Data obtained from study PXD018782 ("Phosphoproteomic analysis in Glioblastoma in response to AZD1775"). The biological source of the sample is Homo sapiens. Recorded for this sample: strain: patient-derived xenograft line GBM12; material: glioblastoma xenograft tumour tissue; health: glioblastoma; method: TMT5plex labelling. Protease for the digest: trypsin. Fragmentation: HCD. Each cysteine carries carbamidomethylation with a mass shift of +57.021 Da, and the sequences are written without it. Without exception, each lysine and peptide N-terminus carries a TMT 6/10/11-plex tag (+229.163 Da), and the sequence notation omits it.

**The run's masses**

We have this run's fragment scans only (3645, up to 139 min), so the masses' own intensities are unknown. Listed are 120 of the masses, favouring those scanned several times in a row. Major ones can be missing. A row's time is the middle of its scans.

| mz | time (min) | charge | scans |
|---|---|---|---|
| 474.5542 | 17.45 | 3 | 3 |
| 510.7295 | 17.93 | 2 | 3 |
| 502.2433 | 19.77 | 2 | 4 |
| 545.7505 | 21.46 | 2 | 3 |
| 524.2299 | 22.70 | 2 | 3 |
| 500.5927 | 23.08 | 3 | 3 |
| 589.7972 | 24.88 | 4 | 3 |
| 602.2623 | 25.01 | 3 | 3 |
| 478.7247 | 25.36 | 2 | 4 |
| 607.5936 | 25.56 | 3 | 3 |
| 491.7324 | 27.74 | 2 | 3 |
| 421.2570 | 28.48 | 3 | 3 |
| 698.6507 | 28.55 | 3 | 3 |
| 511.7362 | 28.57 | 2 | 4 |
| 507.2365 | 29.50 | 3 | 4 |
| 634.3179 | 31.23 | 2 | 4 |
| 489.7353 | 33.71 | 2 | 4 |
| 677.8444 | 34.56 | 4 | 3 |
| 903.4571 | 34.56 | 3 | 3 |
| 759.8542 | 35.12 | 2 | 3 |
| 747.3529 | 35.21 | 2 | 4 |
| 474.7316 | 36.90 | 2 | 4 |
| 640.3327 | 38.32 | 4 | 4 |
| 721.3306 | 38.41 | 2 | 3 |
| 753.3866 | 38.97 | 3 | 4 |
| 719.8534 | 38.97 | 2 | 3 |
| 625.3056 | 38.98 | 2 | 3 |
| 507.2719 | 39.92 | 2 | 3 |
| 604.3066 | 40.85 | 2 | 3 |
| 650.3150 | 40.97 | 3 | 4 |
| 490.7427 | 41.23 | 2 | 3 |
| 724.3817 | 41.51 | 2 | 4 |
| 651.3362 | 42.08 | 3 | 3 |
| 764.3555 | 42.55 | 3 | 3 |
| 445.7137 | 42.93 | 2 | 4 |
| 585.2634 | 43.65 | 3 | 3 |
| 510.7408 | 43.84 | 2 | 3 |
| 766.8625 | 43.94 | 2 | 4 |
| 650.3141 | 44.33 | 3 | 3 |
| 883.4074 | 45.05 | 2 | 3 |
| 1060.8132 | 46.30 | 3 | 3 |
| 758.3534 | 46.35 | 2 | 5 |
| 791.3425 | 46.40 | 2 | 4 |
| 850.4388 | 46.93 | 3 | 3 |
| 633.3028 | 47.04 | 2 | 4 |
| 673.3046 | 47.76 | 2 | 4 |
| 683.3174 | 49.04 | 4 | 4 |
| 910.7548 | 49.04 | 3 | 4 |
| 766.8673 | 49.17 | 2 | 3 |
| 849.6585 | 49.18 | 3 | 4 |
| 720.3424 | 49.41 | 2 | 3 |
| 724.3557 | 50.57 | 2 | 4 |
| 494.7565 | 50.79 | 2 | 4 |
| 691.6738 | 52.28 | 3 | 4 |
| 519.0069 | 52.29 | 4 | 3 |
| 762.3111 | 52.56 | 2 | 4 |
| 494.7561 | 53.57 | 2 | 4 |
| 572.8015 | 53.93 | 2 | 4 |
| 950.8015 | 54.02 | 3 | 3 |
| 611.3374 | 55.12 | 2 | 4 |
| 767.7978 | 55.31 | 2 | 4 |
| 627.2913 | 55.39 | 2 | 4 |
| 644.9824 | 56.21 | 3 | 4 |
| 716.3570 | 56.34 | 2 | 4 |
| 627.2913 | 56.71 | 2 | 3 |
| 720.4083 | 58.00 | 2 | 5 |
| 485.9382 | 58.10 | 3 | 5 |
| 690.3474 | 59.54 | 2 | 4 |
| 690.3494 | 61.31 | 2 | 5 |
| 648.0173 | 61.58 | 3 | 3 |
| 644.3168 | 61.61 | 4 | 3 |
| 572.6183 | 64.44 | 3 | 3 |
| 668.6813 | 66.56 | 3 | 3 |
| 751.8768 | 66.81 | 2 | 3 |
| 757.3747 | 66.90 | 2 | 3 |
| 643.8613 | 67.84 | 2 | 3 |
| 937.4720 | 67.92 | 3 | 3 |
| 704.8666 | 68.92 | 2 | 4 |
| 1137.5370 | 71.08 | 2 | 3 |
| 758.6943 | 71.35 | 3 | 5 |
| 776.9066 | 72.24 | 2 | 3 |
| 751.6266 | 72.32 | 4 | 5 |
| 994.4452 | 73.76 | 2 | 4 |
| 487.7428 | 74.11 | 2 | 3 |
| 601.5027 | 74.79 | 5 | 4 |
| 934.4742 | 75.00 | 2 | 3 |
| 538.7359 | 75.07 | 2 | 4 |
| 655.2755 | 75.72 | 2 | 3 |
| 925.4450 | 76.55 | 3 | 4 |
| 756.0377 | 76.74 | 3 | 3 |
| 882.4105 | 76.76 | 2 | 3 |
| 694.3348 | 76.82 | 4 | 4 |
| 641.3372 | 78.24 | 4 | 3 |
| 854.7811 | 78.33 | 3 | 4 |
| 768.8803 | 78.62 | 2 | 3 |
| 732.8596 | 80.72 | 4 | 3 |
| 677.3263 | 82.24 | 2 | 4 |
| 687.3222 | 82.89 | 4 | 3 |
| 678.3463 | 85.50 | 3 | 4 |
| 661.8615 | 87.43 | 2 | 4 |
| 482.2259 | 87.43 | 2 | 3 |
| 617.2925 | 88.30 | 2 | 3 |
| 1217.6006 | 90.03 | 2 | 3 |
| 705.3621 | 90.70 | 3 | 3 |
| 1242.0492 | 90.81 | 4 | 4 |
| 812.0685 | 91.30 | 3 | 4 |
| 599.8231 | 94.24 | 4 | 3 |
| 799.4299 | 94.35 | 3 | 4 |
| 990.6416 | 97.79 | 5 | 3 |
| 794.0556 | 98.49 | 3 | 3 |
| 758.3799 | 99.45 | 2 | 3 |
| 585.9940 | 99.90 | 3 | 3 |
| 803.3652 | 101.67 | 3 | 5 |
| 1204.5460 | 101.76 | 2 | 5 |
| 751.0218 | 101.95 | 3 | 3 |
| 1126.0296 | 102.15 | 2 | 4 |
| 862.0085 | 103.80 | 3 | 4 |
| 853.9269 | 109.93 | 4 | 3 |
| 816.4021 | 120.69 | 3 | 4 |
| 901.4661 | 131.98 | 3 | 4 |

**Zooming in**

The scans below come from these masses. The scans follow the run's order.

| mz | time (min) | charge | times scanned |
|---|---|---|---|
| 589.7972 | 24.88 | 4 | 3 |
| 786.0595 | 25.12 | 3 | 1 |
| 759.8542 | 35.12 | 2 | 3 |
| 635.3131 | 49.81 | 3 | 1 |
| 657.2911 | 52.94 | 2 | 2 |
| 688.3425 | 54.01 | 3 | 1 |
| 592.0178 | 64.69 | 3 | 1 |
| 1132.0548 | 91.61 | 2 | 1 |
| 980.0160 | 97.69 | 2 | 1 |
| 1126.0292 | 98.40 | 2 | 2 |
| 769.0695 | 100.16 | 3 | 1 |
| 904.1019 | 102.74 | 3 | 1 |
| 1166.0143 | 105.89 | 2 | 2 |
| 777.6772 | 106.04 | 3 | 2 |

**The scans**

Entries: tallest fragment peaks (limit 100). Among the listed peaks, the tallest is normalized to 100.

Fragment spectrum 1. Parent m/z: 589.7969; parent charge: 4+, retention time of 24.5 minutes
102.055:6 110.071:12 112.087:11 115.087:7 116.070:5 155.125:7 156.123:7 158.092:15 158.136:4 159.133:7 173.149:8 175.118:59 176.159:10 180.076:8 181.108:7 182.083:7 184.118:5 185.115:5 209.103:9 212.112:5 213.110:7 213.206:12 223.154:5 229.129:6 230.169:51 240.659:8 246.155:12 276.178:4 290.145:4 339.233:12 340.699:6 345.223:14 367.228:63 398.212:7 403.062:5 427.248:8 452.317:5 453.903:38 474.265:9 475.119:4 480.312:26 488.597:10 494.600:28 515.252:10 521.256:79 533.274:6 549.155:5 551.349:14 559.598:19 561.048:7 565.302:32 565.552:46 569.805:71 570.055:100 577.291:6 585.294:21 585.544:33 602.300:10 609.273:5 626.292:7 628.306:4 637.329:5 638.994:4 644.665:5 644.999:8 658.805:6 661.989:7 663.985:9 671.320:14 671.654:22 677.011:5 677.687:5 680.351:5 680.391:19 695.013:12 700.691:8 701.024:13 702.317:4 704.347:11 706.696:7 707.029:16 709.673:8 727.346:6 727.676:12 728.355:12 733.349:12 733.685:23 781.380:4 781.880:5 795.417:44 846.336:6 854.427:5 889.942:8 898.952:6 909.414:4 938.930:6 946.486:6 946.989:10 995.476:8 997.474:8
Hits:
#1 HIAEDSDRKY(+79.97)EEVAR, probability 99%
Identified fragments: imm. E (102.055) | imm. H (110.071) | imm. R-17 (112.087) | y1-17 (158.092) | y1 (175.118) | b1^2 (184.118) | y2-17 (229.129) | tag ion (230.169) | b2^2 (240.659) | y2 (246.155) | b3^2 (276.178) | a1 (339.233) | b4^2 (340.699) | y3 (345.223) | b1 (367.228) | b5^2 (398.212) | a2 (452.317) | y8^3 (453.903) | y4 (474.265) | b2 (480.312) | y10^3 (521.256) | b3 (551.349) | y11^3 (559.598) | p-98^4 (565.302) | p-98^4 13C (565.552) | b8^2 (577.291) | b10^3 (585.294) | p-17^4 (585.544) | y7^2 (602.300) | y13^3 (626.292) | b11^3 (628.306) | y14^3 (663.985) | b12^3 (671.320) | b12^3 13C (671.654) | y8^2 (680.351) | b4 (680.391) | b13^3 (704.347) | y10^2 (781.380) | y10^2 13C (781.880) | b5 (795.417) | y6 (846.336) | y13^2 (938.930) | y14^2 (995.476) | b7 (997.474)

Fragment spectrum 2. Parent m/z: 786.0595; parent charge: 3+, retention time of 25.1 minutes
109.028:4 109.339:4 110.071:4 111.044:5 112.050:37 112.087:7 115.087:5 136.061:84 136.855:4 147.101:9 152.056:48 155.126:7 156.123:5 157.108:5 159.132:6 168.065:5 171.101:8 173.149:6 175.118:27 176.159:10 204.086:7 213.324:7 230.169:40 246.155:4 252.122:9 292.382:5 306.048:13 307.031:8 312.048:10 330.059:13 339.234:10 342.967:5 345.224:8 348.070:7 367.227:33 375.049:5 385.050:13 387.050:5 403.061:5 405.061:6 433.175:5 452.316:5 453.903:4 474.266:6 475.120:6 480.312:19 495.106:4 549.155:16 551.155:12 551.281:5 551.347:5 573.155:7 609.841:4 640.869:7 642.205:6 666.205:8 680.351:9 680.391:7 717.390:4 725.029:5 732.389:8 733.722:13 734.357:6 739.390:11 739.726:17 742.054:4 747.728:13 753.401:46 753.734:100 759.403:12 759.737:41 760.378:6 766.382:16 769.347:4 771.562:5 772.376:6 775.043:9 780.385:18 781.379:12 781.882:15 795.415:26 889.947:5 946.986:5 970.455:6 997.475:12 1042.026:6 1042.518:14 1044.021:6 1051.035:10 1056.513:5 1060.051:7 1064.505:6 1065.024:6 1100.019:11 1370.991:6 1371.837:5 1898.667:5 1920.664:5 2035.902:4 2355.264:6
Same neutral mass as scan 1, in a different charge state. The peaks in common include that scan's b5, b7, y1, y2, y3, y4, y8^2 and y10^2.
Hits:
#1 HIAEDSDRKY(+79.97)EEVAR, probability 90%
#2 HIAEDS(+79.97)DRKYEEVAR, probability 5%
Identified fragments (top candidate): imm. H (110.071) | imm. R-17 (112.087) | y1-18 (157.108) | y1 (175.118) | tag ion (230.169) | y2 (246.155) | a1 (339.234) | y3 (345.224) | b1 (367.227) | a2 (452.316) | y4 (474.266) | b2 (480.312) | b3 (551.347) | y8^2 (680.351) | b4 (680.391) | p-98^3 (753.401) | p-98^3 13C (753.734) | y10-18^2 (772.376) | p-17^3 (780.385) | y10^2 (781.379) | y10^2 13C (781.882) | b5 (795.415) | b7 (997.475)

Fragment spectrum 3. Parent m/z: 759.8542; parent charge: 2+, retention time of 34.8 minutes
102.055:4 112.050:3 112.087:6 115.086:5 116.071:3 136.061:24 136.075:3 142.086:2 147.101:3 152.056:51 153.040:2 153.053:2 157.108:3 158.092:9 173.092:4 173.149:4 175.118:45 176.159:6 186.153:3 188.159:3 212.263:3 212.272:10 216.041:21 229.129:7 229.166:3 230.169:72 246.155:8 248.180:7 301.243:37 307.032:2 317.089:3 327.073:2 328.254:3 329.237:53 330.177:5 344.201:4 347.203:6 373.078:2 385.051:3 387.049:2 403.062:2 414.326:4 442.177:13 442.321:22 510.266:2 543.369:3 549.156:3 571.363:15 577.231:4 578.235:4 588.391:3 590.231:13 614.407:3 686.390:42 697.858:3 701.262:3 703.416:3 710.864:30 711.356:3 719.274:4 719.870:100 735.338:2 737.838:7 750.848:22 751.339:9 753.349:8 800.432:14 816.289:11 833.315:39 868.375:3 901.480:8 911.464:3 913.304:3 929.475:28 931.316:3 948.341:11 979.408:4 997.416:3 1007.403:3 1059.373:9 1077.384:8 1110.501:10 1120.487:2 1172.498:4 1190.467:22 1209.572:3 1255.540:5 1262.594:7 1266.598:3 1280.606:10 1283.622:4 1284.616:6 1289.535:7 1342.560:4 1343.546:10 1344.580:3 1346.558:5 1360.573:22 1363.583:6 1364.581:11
Hits:
#1 VIEDNEY(+79.97)TAR, probability 99%
Identified fragments: imm. E (102.055) | imm. R-17 (112.087) | imm. Y (136.075) | y1-18 (157.108) | y1-17 (158.092) | internal TA (173.092) | y1 (175.118) | imm. Y(ph) (216.041) | y2-17 (229.129) | tag ion (230.169) | y2 (246.155) | a1 (301.243) | b1 (329.237) | y3-17 (330.177) | y3 (347.203) | internal EY(+79.97) (373.078) | a2 (414.326) | b2 (442.321) | a3 (543.369) | b3 (571.363) | y4 (590.231) | b4 (686.390) | y5-18 (701.262) | p-98^2 (710.864) | y5 (719.274) | p-18^2 (750.848) | p-17^2 (751.339) | b5 (800.432) | y6-17 (816.289) | y6 (833.315) | a6 (901.480) | b6-18 (911.464) | b6 (929.475) | y7-17 (931.316) | y7 (948.341) | y8-18 (1059.373) | y8 (1077.384) | b7 (1172.498) | y9 (1190.467) | b8-18 (1255.540) | b9 (1344.580)

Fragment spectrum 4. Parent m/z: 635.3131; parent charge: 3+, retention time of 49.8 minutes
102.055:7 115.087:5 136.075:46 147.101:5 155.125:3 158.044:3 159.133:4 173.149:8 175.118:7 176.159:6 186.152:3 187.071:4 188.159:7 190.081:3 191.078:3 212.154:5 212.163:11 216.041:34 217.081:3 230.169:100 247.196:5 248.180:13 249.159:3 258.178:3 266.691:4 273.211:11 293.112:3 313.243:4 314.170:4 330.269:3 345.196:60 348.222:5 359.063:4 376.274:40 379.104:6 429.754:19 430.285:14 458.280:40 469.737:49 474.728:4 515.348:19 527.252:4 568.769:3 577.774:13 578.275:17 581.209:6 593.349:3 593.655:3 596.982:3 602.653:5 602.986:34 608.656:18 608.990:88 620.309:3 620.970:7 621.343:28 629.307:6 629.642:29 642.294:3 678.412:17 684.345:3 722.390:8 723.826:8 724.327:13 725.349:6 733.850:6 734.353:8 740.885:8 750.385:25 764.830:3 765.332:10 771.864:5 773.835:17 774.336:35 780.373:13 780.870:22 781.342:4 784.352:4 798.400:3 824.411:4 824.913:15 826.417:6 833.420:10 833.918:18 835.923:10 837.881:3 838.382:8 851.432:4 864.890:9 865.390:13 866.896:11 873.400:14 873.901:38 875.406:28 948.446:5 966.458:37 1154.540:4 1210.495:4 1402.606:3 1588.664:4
Hits:
#1 DIYETDY(+79.97)YRK, probability 95%
Identified fragments: imm. E (102.055) | imm. Y (136.075) | imm. Y(ph) (216.041) | tag ion (230.169) | y2-17^2 (258.178) | y2^2 (266.691) | b1 (345.196) | y3^2 (348.222) | y1 (376.274) | a2 (430.285) | b2 (458.280) | y4^2 (469.737) | y2-17 (515.348) | y5^2 (527.252) | y6-18^2 (568.769) | y6^2 (577.774) | y6^2 13C (578.275) | a3 (593.349) | p-98^3 (602.653) | b3 (621.343) | p-18^3 (629.307) | p-17^3 (629.642) | y7^2 (642.294) | y3-17 (678.412) | a4 (722.390) | y8^2 (723.826) | y8^2 13C (724.327) | b4 (750.385) | b9^2 (764.830) | y9^2 (780.373) | y9^2 13C (780.870) | b5-18 (833.420) | b5 (851.432) | b6-18 (948.446) | b6 (966.458) | y6 (1154.540)

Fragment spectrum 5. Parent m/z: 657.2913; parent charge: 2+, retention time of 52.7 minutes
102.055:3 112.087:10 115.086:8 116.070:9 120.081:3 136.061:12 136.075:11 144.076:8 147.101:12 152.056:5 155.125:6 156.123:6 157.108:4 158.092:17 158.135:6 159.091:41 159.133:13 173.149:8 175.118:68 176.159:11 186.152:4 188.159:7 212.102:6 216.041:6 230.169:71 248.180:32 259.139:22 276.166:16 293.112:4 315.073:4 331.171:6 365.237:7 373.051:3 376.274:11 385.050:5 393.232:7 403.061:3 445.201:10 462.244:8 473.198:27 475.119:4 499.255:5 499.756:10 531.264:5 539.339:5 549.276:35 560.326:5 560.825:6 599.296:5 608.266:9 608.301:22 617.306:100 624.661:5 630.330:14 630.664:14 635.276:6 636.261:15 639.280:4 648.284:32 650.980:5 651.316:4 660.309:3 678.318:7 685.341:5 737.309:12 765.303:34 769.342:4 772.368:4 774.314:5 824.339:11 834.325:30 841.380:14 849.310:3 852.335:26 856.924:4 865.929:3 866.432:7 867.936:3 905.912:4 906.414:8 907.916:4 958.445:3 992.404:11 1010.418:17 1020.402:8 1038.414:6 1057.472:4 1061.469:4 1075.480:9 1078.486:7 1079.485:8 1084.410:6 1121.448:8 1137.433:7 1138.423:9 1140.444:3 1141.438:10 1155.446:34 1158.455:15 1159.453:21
Hits:
#1 Y(+79.97)YESWTR, probability 99%
Identified fragments: imm. E (102.055) | imm. R-17 (112.087) | imm. Y (136.075) | y1-18 (157.108) | y1-17 (158.092) | imm. W (159.091) | y1 (175.118) | imm. Y(ph) (216.041) | tag ion (230.169) | y2-17 (259.139) | y2 (276.166) | internal YE (293.112) | a1 (445.201) | y3 (462.244) | b1 (473.198) | y4-18 (531.264) | y4 (549.276) | a2 (608.266) | p-98^2 (608.301) | b2 (636.261) | p-18^2 (648.284) | y5-18 (660.309) | y5 (678.318) | a3 (737.309) | b3 (765.303) | a4 (824.339) | b4-18 (834.325) | y6 (841.380) | b4 (852.335) | a5 (1010.418) | b5-18 (1020.402) | b5 (1038.414) | b6-18 (1121.448)

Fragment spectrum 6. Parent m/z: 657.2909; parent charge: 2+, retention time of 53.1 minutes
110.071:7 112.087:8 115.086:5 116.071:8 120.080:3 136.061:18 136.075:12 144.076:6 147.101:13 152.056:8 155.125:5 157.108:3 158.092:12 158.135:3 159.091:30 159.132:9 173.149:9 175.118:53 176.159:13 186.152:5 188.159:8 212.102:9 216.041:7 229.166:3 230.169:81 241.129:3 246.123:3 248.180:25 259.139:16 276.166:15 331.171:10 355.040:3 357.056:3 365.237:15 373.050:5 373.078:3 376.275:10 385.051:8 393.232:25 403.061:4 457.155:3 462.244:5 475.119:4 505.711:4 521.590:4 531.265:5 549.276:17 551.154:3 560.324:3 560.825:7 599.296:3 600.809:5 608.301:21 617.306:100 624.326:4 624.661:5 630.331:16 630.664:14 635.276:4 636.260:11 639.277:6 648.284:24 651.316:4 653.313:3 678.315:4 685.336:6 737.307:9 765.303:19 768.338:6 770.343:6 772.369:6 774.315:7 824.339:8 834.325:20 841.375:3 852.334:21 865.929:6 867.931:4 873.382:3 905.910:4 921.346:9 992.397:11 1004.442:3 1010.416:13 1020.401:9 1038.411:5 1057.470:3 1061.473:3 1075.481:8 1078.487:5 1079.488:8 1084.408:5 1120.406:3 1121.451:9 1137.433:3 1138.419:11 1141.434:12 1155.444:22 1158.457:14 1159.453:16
Same precursor as scan 5 and at about the same time. A modification may sit on another residue here, which would move the fragments between the two sites. Recurring here: scan 5's b3, b4, b5, y1, y2, y3, y4 and y5.
Hits:
#1 YY(+79.97)ESWTR, probability 98%
Identified fragments: imm. R-17 (112.087) | imm. Y (136.075) | y1-18 (157.108) | y1-17 (158.092) | imm. W (159.091) | y1 (175.118) | imm. Y(ph) (216.041) | tag ion (230.169) | y2-17 (259.139) | y2 (276.166) | a1 (365.237) | b1 (393.232) | y3 (462.244) | y4-18 (531.265) | y4 (549.276) | p-98^2 (608.301) | b2 (636.260) | p-18^2 (648.284) | y5 (678.315) | a3 (737.307) | b3 (765.303) | a4 (824.339) | b4-18 (834.325) | b4 (852.334) | y6 (921.346) | a5 (1010.416) | b5-18 (1020.401) | b5 (1038.411) | b6-18 (1121.451)

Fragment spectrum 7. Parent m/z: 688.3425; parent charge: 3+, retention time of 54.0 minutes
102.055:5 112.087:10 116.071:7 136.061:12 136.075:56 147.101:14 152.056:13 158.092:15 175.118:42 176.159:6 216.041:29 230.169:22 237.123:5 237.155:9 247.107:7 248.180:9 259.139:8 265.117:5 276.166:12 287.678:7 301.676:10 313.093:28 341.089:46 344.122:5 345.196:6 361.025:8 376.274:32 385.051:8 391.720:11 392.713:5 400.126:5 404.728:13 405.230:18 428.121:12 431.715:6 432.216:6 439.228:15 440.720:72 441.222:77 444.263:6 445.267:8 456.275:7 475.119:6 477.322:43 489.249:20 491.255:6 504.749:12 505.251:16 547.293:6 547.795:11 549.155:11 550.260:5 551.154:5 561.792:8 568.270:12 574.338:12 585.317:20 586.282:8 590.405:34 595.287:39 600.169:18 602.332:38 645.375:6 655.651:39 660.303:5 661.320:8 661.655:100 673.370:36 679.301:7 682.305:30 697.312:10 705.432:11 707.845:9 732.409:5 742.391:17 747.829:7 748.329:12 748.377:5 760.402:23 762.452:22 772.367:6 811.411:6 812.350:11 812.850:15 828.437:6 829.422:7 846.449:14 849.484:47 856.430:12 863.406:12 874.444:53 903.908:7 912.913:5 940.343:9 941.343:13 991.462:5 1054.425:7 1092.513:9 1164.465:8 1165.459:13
Hits:
#1 DGSLASNPY(+79.97)SGDLTK, probability 99%
Identified fragments: imm. Y (136.075) | imm. Y(ph) (216.041) | tag ion (230.169) | b1 (345.196) | y1 (376.274) | internal PY(+79.97)S (428.121) | y2 (477.322) | b3 (489.249) | a4 (574.338) | y8-18^2 (586.282) | y3 (590.405) | y8^2 (595.287) | internal PY(+79.97)SGD (600.169) | b4 (602.332) | a5 (645.375) | b5 (673.370) | y4 (705.432) | a6 (732.409) | b6-18 (742.391) | b6 (760.402) | y5 (762.452) | a7 (846.449) | y6 (849.484) | b7-18 (856.430) | b7 (874.444) | y7 (1092.513)

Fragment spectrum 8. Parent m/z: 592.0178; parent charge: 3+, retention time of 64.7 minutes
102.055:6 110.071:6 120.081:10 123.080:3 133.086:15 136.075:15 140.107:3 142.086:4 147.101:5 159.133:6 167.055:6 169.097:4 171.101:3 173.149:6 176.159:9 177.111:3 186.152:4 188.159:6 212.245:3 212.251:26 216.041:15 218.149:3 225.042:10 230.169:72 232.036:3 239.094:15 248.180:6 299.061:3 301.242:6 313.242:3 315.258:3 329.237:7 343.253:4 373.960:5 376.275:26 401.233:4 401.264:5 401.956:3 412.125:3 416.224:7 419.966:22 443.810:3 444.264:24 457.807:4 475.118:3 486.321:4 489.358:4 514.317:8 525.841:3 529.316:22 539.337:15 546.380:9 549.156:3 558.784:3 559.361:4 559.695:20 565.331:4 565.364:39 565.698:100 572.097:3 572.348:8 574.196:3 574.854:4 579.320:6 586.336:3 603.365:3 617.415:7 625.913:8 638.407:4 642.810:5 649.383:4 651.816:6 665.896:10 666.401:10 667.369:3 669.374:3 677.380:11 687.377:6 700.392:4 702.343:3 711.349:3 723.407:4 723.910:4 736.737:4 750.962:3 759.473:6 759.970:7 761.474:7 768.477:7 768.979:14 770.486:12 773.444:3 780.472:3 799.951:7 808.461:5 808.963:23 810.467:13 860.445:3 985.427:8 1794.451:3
Hits:
#1 VDKLY(+79.97)AGLK, probability 99%
Identified fragments: imm. Y (136.075) | imm. Y(ph) (216.041) | tag ion (230.169) | a1 (301.242) | b1 (329.237) | y1 (376.275) | b3^2 (401.264) | b2 (444.264) | b4^2 (457.807) | y2 (489.358) | y3 (546.380) | p-98^3 (559.361) | b5^2 (579.320) | y4 (617.415) | y7^2 (665.896) | y7^2 13C (666.401) | y8^2 (723.407) | y8^2 13C (723.910) | y5 (860.445)

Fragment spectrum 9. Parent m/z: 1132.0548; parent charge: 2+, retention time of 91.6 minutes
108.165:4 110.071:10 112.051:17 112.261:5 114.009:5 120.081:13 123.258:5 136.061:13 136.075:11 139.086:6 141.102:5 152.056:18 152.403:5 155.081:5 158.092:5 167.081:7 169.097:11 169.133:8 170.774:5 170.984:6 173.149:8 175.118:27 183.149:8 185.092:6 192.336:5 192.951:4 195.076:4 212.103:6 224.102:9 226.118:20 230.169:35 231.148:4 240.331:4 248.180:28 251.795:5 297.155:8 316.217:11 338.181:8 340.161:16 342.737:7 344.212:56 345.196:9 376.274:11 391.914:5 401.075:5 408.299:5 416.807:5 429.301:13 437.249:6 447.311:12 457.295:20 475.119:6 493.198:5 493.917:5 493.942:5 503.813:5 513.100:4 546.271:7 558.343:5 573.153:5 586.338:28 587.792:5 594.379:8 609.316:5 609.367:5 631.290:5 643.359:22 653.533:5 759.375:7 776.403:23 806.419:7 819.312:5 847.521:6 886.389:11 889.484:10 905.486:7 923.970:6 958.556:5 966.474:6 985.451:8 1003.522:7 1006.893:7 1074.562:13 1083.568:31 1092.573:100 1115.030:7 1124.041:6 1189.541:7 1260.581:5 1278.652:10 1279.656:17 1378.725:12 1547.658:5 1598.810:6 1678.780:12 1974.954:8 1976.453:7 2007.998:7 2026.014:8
Hits:
#1 NLEGY(+79.97)VGFANLPNQVYR, probability 99%
Identified fragments: imm. F (120.081) | imm. Y (136.075) | y1-17 (158.092) | y1 (175.118) | tag ion (230.169) | a1 (316.217) | y2 (338.181) | internal PNQ (340.161) | b1 (344.212) | a2 (429.301) | y3 (437.249) | b2 (457.295) | a3 (558.343) | b3 (586.338) | b4 (643.359) | y6-17 (759.375) | y6 (776.403) | b5 (886.389) | y7 (889.484) | b6 (985.451) | y8 (1003.522) | y9 (1074.562) | b8 (1189.541) | b9 (1260.581) | y11 (1278.652)

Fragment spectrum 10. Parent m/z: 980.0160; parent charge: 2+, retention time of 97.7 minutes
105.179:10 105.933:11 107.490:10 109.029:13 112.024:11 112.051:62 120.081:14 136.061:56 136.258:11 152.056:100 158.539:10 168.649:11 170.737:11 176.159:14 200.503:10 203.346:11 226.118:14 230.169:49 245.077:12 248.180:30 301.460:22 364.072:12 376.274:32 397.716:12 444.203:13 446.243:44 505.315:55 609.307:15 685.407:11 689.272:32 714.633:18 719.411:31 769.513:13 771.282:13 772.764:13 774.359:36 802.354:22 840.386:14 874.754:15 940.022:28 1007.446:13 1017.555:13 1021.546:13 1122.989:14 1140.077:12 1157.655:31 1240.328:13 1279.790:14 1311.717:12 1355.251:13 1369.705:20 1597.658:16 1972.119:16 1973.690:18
Hits:
#1 TDY(+79.97)IPLLDVDEK, probability 90%
Identified fragments: tag ion (230.169) | y1 (376.274) | b2 (446.243) | y2 (505.315) | b3 (689.272) | y4 (719.411) | a4 (774.359) | b4 (802.354) | y8 (1157.655)

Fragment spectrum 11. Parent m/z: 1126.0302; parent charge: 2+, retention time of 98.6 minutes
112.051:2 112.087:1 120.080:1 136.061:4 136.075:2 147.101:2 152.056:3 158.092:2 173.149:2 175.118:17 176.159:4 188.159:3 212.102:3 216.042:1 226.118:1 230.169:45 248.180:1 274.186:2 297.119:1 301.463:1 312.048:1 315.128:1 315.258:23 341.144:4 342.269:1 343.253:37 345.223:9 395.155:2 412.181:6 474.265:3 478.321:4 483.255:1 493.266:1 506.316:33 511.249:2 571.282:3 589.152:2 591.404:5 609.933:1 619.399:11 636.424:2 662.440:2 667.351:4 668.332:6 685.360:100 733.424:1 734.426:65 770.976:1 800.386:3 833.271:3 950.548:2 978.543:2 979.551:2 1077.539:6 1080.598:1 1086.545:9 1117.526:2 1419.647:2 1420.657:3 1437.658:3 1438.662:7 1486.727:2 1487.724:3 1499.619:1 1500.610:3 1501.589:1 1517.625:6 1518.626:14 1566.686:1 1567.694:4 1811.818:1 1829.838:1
Hits:
#1 IYIDPFTY(+79.97)EDPNEAVR, probability 70%
#2 IYIDPFT(+79.97)YEDPNEAVR, probability 30%
Identified fragments (top candidate): imm. R-17 (112.087) | imm. F (120.080) | imm. Y (136.075) | y1-17 (158.092) | y1 (175.118) | internal PN (212.102) | imm. Y(ph) (216.042) | tag ion (230.169) | y2 (274.186) | internal NEA-18 (297.119) | internal NEA (315.128) | a1 (315.258) | internal PNE (341.144) | b1 (343.253) | y3 (345.223) | internal PNEA (412.181) | y4 (474.265) | a2 (478.321) | b2 (506.316) | internal PNEAV (511.249) | y5-17 (571.282) | internal TY(+79.97)ED (589.152) | a3 (591.404) | b3 (619.399) | y6-18 (667.351) | y6-17 (668.332) | y6 (685.360) | b4 (734.426) | y7 (800.386) | internal PFTY(+79.97)ED (833.271) | a6 (950.548) | b6 (978.543) | b6 13C (979.551) | y12-18 (1499.619) | y12-17 (1500.610) | y12 (1517.625) | b10 (1566.686)

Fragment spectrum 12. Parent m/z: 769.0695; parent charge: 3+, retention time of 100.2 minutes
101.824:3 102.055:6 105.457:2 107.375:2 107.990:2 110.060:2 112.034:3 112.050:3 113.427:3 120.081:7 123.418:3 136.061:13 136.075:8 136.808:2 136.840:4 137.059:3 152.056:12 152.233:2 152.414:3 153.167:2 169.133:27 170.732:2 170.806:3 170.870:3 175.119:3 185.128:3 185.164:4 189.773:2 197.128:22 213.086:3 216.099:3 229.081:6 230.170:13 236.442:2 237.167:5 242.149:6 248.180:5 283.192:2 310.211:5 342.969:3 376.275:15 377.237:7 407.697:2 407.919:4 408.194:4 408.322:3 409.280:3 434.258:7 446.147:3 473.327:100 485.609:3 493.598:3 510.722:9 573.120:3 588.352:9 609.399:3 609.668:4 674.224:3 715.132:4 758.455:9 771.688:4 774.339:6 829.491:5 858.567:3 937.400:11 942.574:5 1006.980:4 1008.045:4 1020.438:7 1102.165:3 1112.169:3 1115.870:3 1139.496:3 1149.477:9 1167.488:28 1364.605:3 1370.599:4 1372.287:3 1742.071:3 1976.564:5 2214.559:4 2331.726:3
Hits:
#1 FGPY(+79.97)YTEPVIAGLDPK, probability 95%
Identified fragments: imm. E (102.055) | imm. F (120.081) | imm. Y (136.075) | internal PV-28 (169.133) | internal IA (185.128) | internal PV (197.128) | internal DP (213.086) | tag ion (230.170) | y2^2 (237.167) | internal IAG (242.149) | internal PVI (310.211) | y1 (376.275) | b1 (377.237) | b2 (434.258) | y2 (473.327) | y3 (588.352) | y5 (758.455) | b4 (774.339) | y6 (829.491) | b5 (937.400) | y7 (942.574) | b6-18 (1020.438) | a7 (1139.496) | b7-18 (1149.477) | b7 (1167.488)

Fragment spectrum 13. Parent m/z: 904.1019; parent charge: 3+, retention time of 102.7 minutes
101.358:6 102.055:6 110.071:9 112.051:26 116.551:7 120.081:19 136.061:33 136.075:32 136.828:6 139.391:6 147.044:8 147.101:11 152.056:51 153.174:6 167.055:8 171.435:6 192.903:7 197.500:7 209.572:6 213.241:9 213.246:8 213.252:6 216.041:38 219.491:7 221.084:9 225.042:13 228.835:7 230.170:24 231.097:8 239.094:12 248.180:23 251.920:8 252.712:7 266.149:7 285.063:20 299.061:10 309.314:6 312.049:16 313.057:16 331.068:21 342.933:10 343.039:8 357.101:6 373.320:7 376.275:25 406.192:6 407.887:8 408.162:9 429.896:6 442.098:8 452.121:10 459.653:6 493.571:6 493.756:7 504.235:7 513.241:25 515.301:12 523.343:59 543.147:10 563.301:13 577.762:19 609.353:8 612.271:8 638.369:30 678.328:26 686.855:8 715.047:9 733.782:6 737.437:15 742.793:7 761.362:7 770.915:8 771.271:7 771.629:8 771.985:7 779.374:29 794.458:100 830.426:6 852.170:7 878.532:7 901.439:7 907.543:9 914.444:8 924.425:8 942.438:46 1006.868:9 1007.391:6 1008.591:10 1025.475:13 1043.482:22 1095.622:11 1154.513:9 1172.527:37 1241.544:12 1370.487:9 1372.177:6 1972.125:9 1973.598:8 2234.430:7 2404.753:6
Hits:
#1 FADDTYTESY(+79.97)ISTIGVDFK, probability 90%
Identified fragments: imm. E (102.055) | imm. F (120.081) | imm. Y (136.075) | imm. Y(ph) (216.041) | tag ion (230.170) | y1 (376.275) | y2 (523.343) | b3 (563.301) | y3 (638.369) | b4 (678.328) | y4 (737.437) | b5-18 (761.362) | b5 (779.374) | y5 (794.458) | y6 (907.543) | a6 (914.444) | b6-18 (924.425) | b6 (942.438) | y7 (1008.591) | b7-18 (1025.475) | b7 (1043.482) | y8 (1095.622) | b8-18 (1154.513) | b8 (1172.527) | b9-18 (1241.544)

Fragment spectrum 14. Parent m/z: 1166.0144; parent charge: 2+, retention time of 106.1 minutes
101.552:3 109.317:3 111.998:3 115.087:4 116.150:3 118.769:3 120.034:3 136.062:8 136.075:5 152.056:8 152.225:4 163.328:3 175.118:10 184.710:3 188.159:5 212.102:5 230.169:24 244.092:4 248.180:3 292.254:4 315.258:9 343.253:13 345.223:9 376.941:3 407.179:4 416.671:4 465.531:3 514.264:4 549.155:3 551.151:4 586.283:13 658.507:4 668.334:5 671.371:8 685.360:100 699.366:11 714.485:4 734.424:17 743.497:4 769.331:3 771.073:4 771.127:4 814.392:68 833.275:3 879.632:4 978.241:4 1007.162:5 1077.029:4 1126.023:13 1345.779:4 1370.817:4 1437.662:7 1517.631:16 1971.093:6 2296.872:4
Hits:
#1 IY(+79.97)IDPFTY(+79.97)EDPNEAVR, probability 85%
Identified fragments: imm. Y (136.075) | y1 (175.118) | internal PN (212.102) | tag ion (230.169) | internal NE (244.092) | a1 (315.258) | b1 (343.253) | y3 (345.223) | b2 (586.283) | y6-17 (668.334) | a3 (671.371) | y6 (685.360) | b3 (699.366) | b4 (814.392) | internal PFTY(+79.97)ED (833.275) | y12 (1517.631)

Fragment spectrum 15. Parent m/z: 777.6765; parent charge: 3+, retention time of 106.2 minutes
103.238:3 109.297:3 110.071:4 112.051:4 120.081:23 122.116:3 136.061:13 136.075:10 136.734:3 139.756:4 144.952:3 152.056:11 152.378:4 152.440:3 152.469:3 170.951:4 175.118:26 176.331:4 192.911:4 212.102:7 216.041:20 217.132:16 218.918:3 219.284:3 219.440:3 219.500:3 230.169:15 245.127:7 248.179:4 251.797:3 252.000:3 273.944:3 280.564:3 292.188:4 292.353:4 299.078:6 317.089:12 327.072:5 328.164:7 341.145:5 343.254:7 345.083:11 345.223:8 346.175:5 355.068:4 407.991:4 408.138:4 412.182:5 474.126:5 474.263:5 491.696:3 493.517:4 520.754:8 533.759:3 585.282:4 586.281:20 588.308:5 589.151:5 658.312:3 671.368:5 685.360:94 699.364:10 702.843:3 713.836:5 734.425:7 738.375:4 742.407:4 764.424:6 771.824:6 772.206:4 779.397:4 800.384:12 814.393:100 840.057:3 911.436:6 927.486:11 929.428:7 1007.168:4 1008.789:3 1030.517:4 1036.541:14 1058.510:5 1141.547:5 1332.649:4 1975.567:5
Same neutral mass as scan 14, at another charge and at about the same time. Recurring here: that scan's b1, b2, b3, b4, y1, y3 and y6.
Hits:
#1 IY(+79.97)IDPFTY(+79.97)EDPNEAVR, probability 95%
#2 IY(+79.97)IDPFT(+79.97)YEDPNEAVR, probability 5%
Identified fragments (top candidate): imm. F (120.081) | imm. Y (136.075) | y1 (175.118) | internal PN (212.102) | imm. Y(ph) (216.041) | internal PF-28 (217.132) | tag ion (230.169) | internal PF (245.127) | internal TY(+79.97)-28 (317.089) | internal TY(+79.97)-18 (327.072) | internal PFT-18 (328.164) | internal PNE (341.145) | b1 (343.254) | internal TY(+79.97) (345.083) | y3 (345.223) | internal PFT (346.175) | internal PNEA (412.182) | internal TY(+79.97)E (474.126) | y4 (474.263) | b2 (586.281) | y5 (588.308) | internal TY(+79.97)ED (589.151) | a3 (671.368) | y6 (685.360) | b3 (699.364) | y7 (800.384) | b4 (814.393) | b5 (911.436) | y8 (929.428) | a6 (1030.517) | b6 (1058.510) | b7-18 (1141.547)

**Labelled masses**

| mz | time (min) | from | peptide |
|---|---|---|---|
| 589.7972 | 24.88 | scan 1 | HIAEDSDRKY(+79.97)EEVAR |
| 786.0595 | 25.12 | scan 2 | HIAEDSDRKY(+79.97)EEVAR (site uncertain) |
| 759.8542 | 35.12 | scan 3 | VIEDNEY(+79.97)TAR |
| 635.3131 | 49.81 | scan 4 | DIYETDY(+79.97)YRK |
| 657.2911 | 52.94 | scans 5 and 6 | Y(+79.97)YESWTR |
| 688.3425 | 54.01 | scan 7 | DGSLASNPY(+79.97)SGDLTK |
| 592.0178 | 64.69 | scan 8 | VDKLY(+79.97)AGLK |
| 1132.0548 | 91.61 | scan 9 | NLEGY(+79.97)VGFANLPNQVYR |
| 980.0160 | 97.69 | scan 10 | TDY(+79.97)IPLLDVDEK |
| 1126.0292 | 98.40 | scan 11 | IYIDPFTY(+79.97)EDPNEAVR (site uncertain) |
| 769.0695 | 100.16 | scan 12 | FGPY(+79.97)YTEPVIAGLDPK |
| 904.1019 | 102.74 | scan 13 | FADDTYTESY(+79.97)ISTIGVDFK |
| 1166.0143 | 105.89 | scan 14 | IY(+79.97)IDPFTY(+79.97)EDPNEAVR |
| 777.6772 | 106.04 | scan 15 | IY(+79.97)IDPFTY(+79.97)EDPNEAVR (site uncertain) |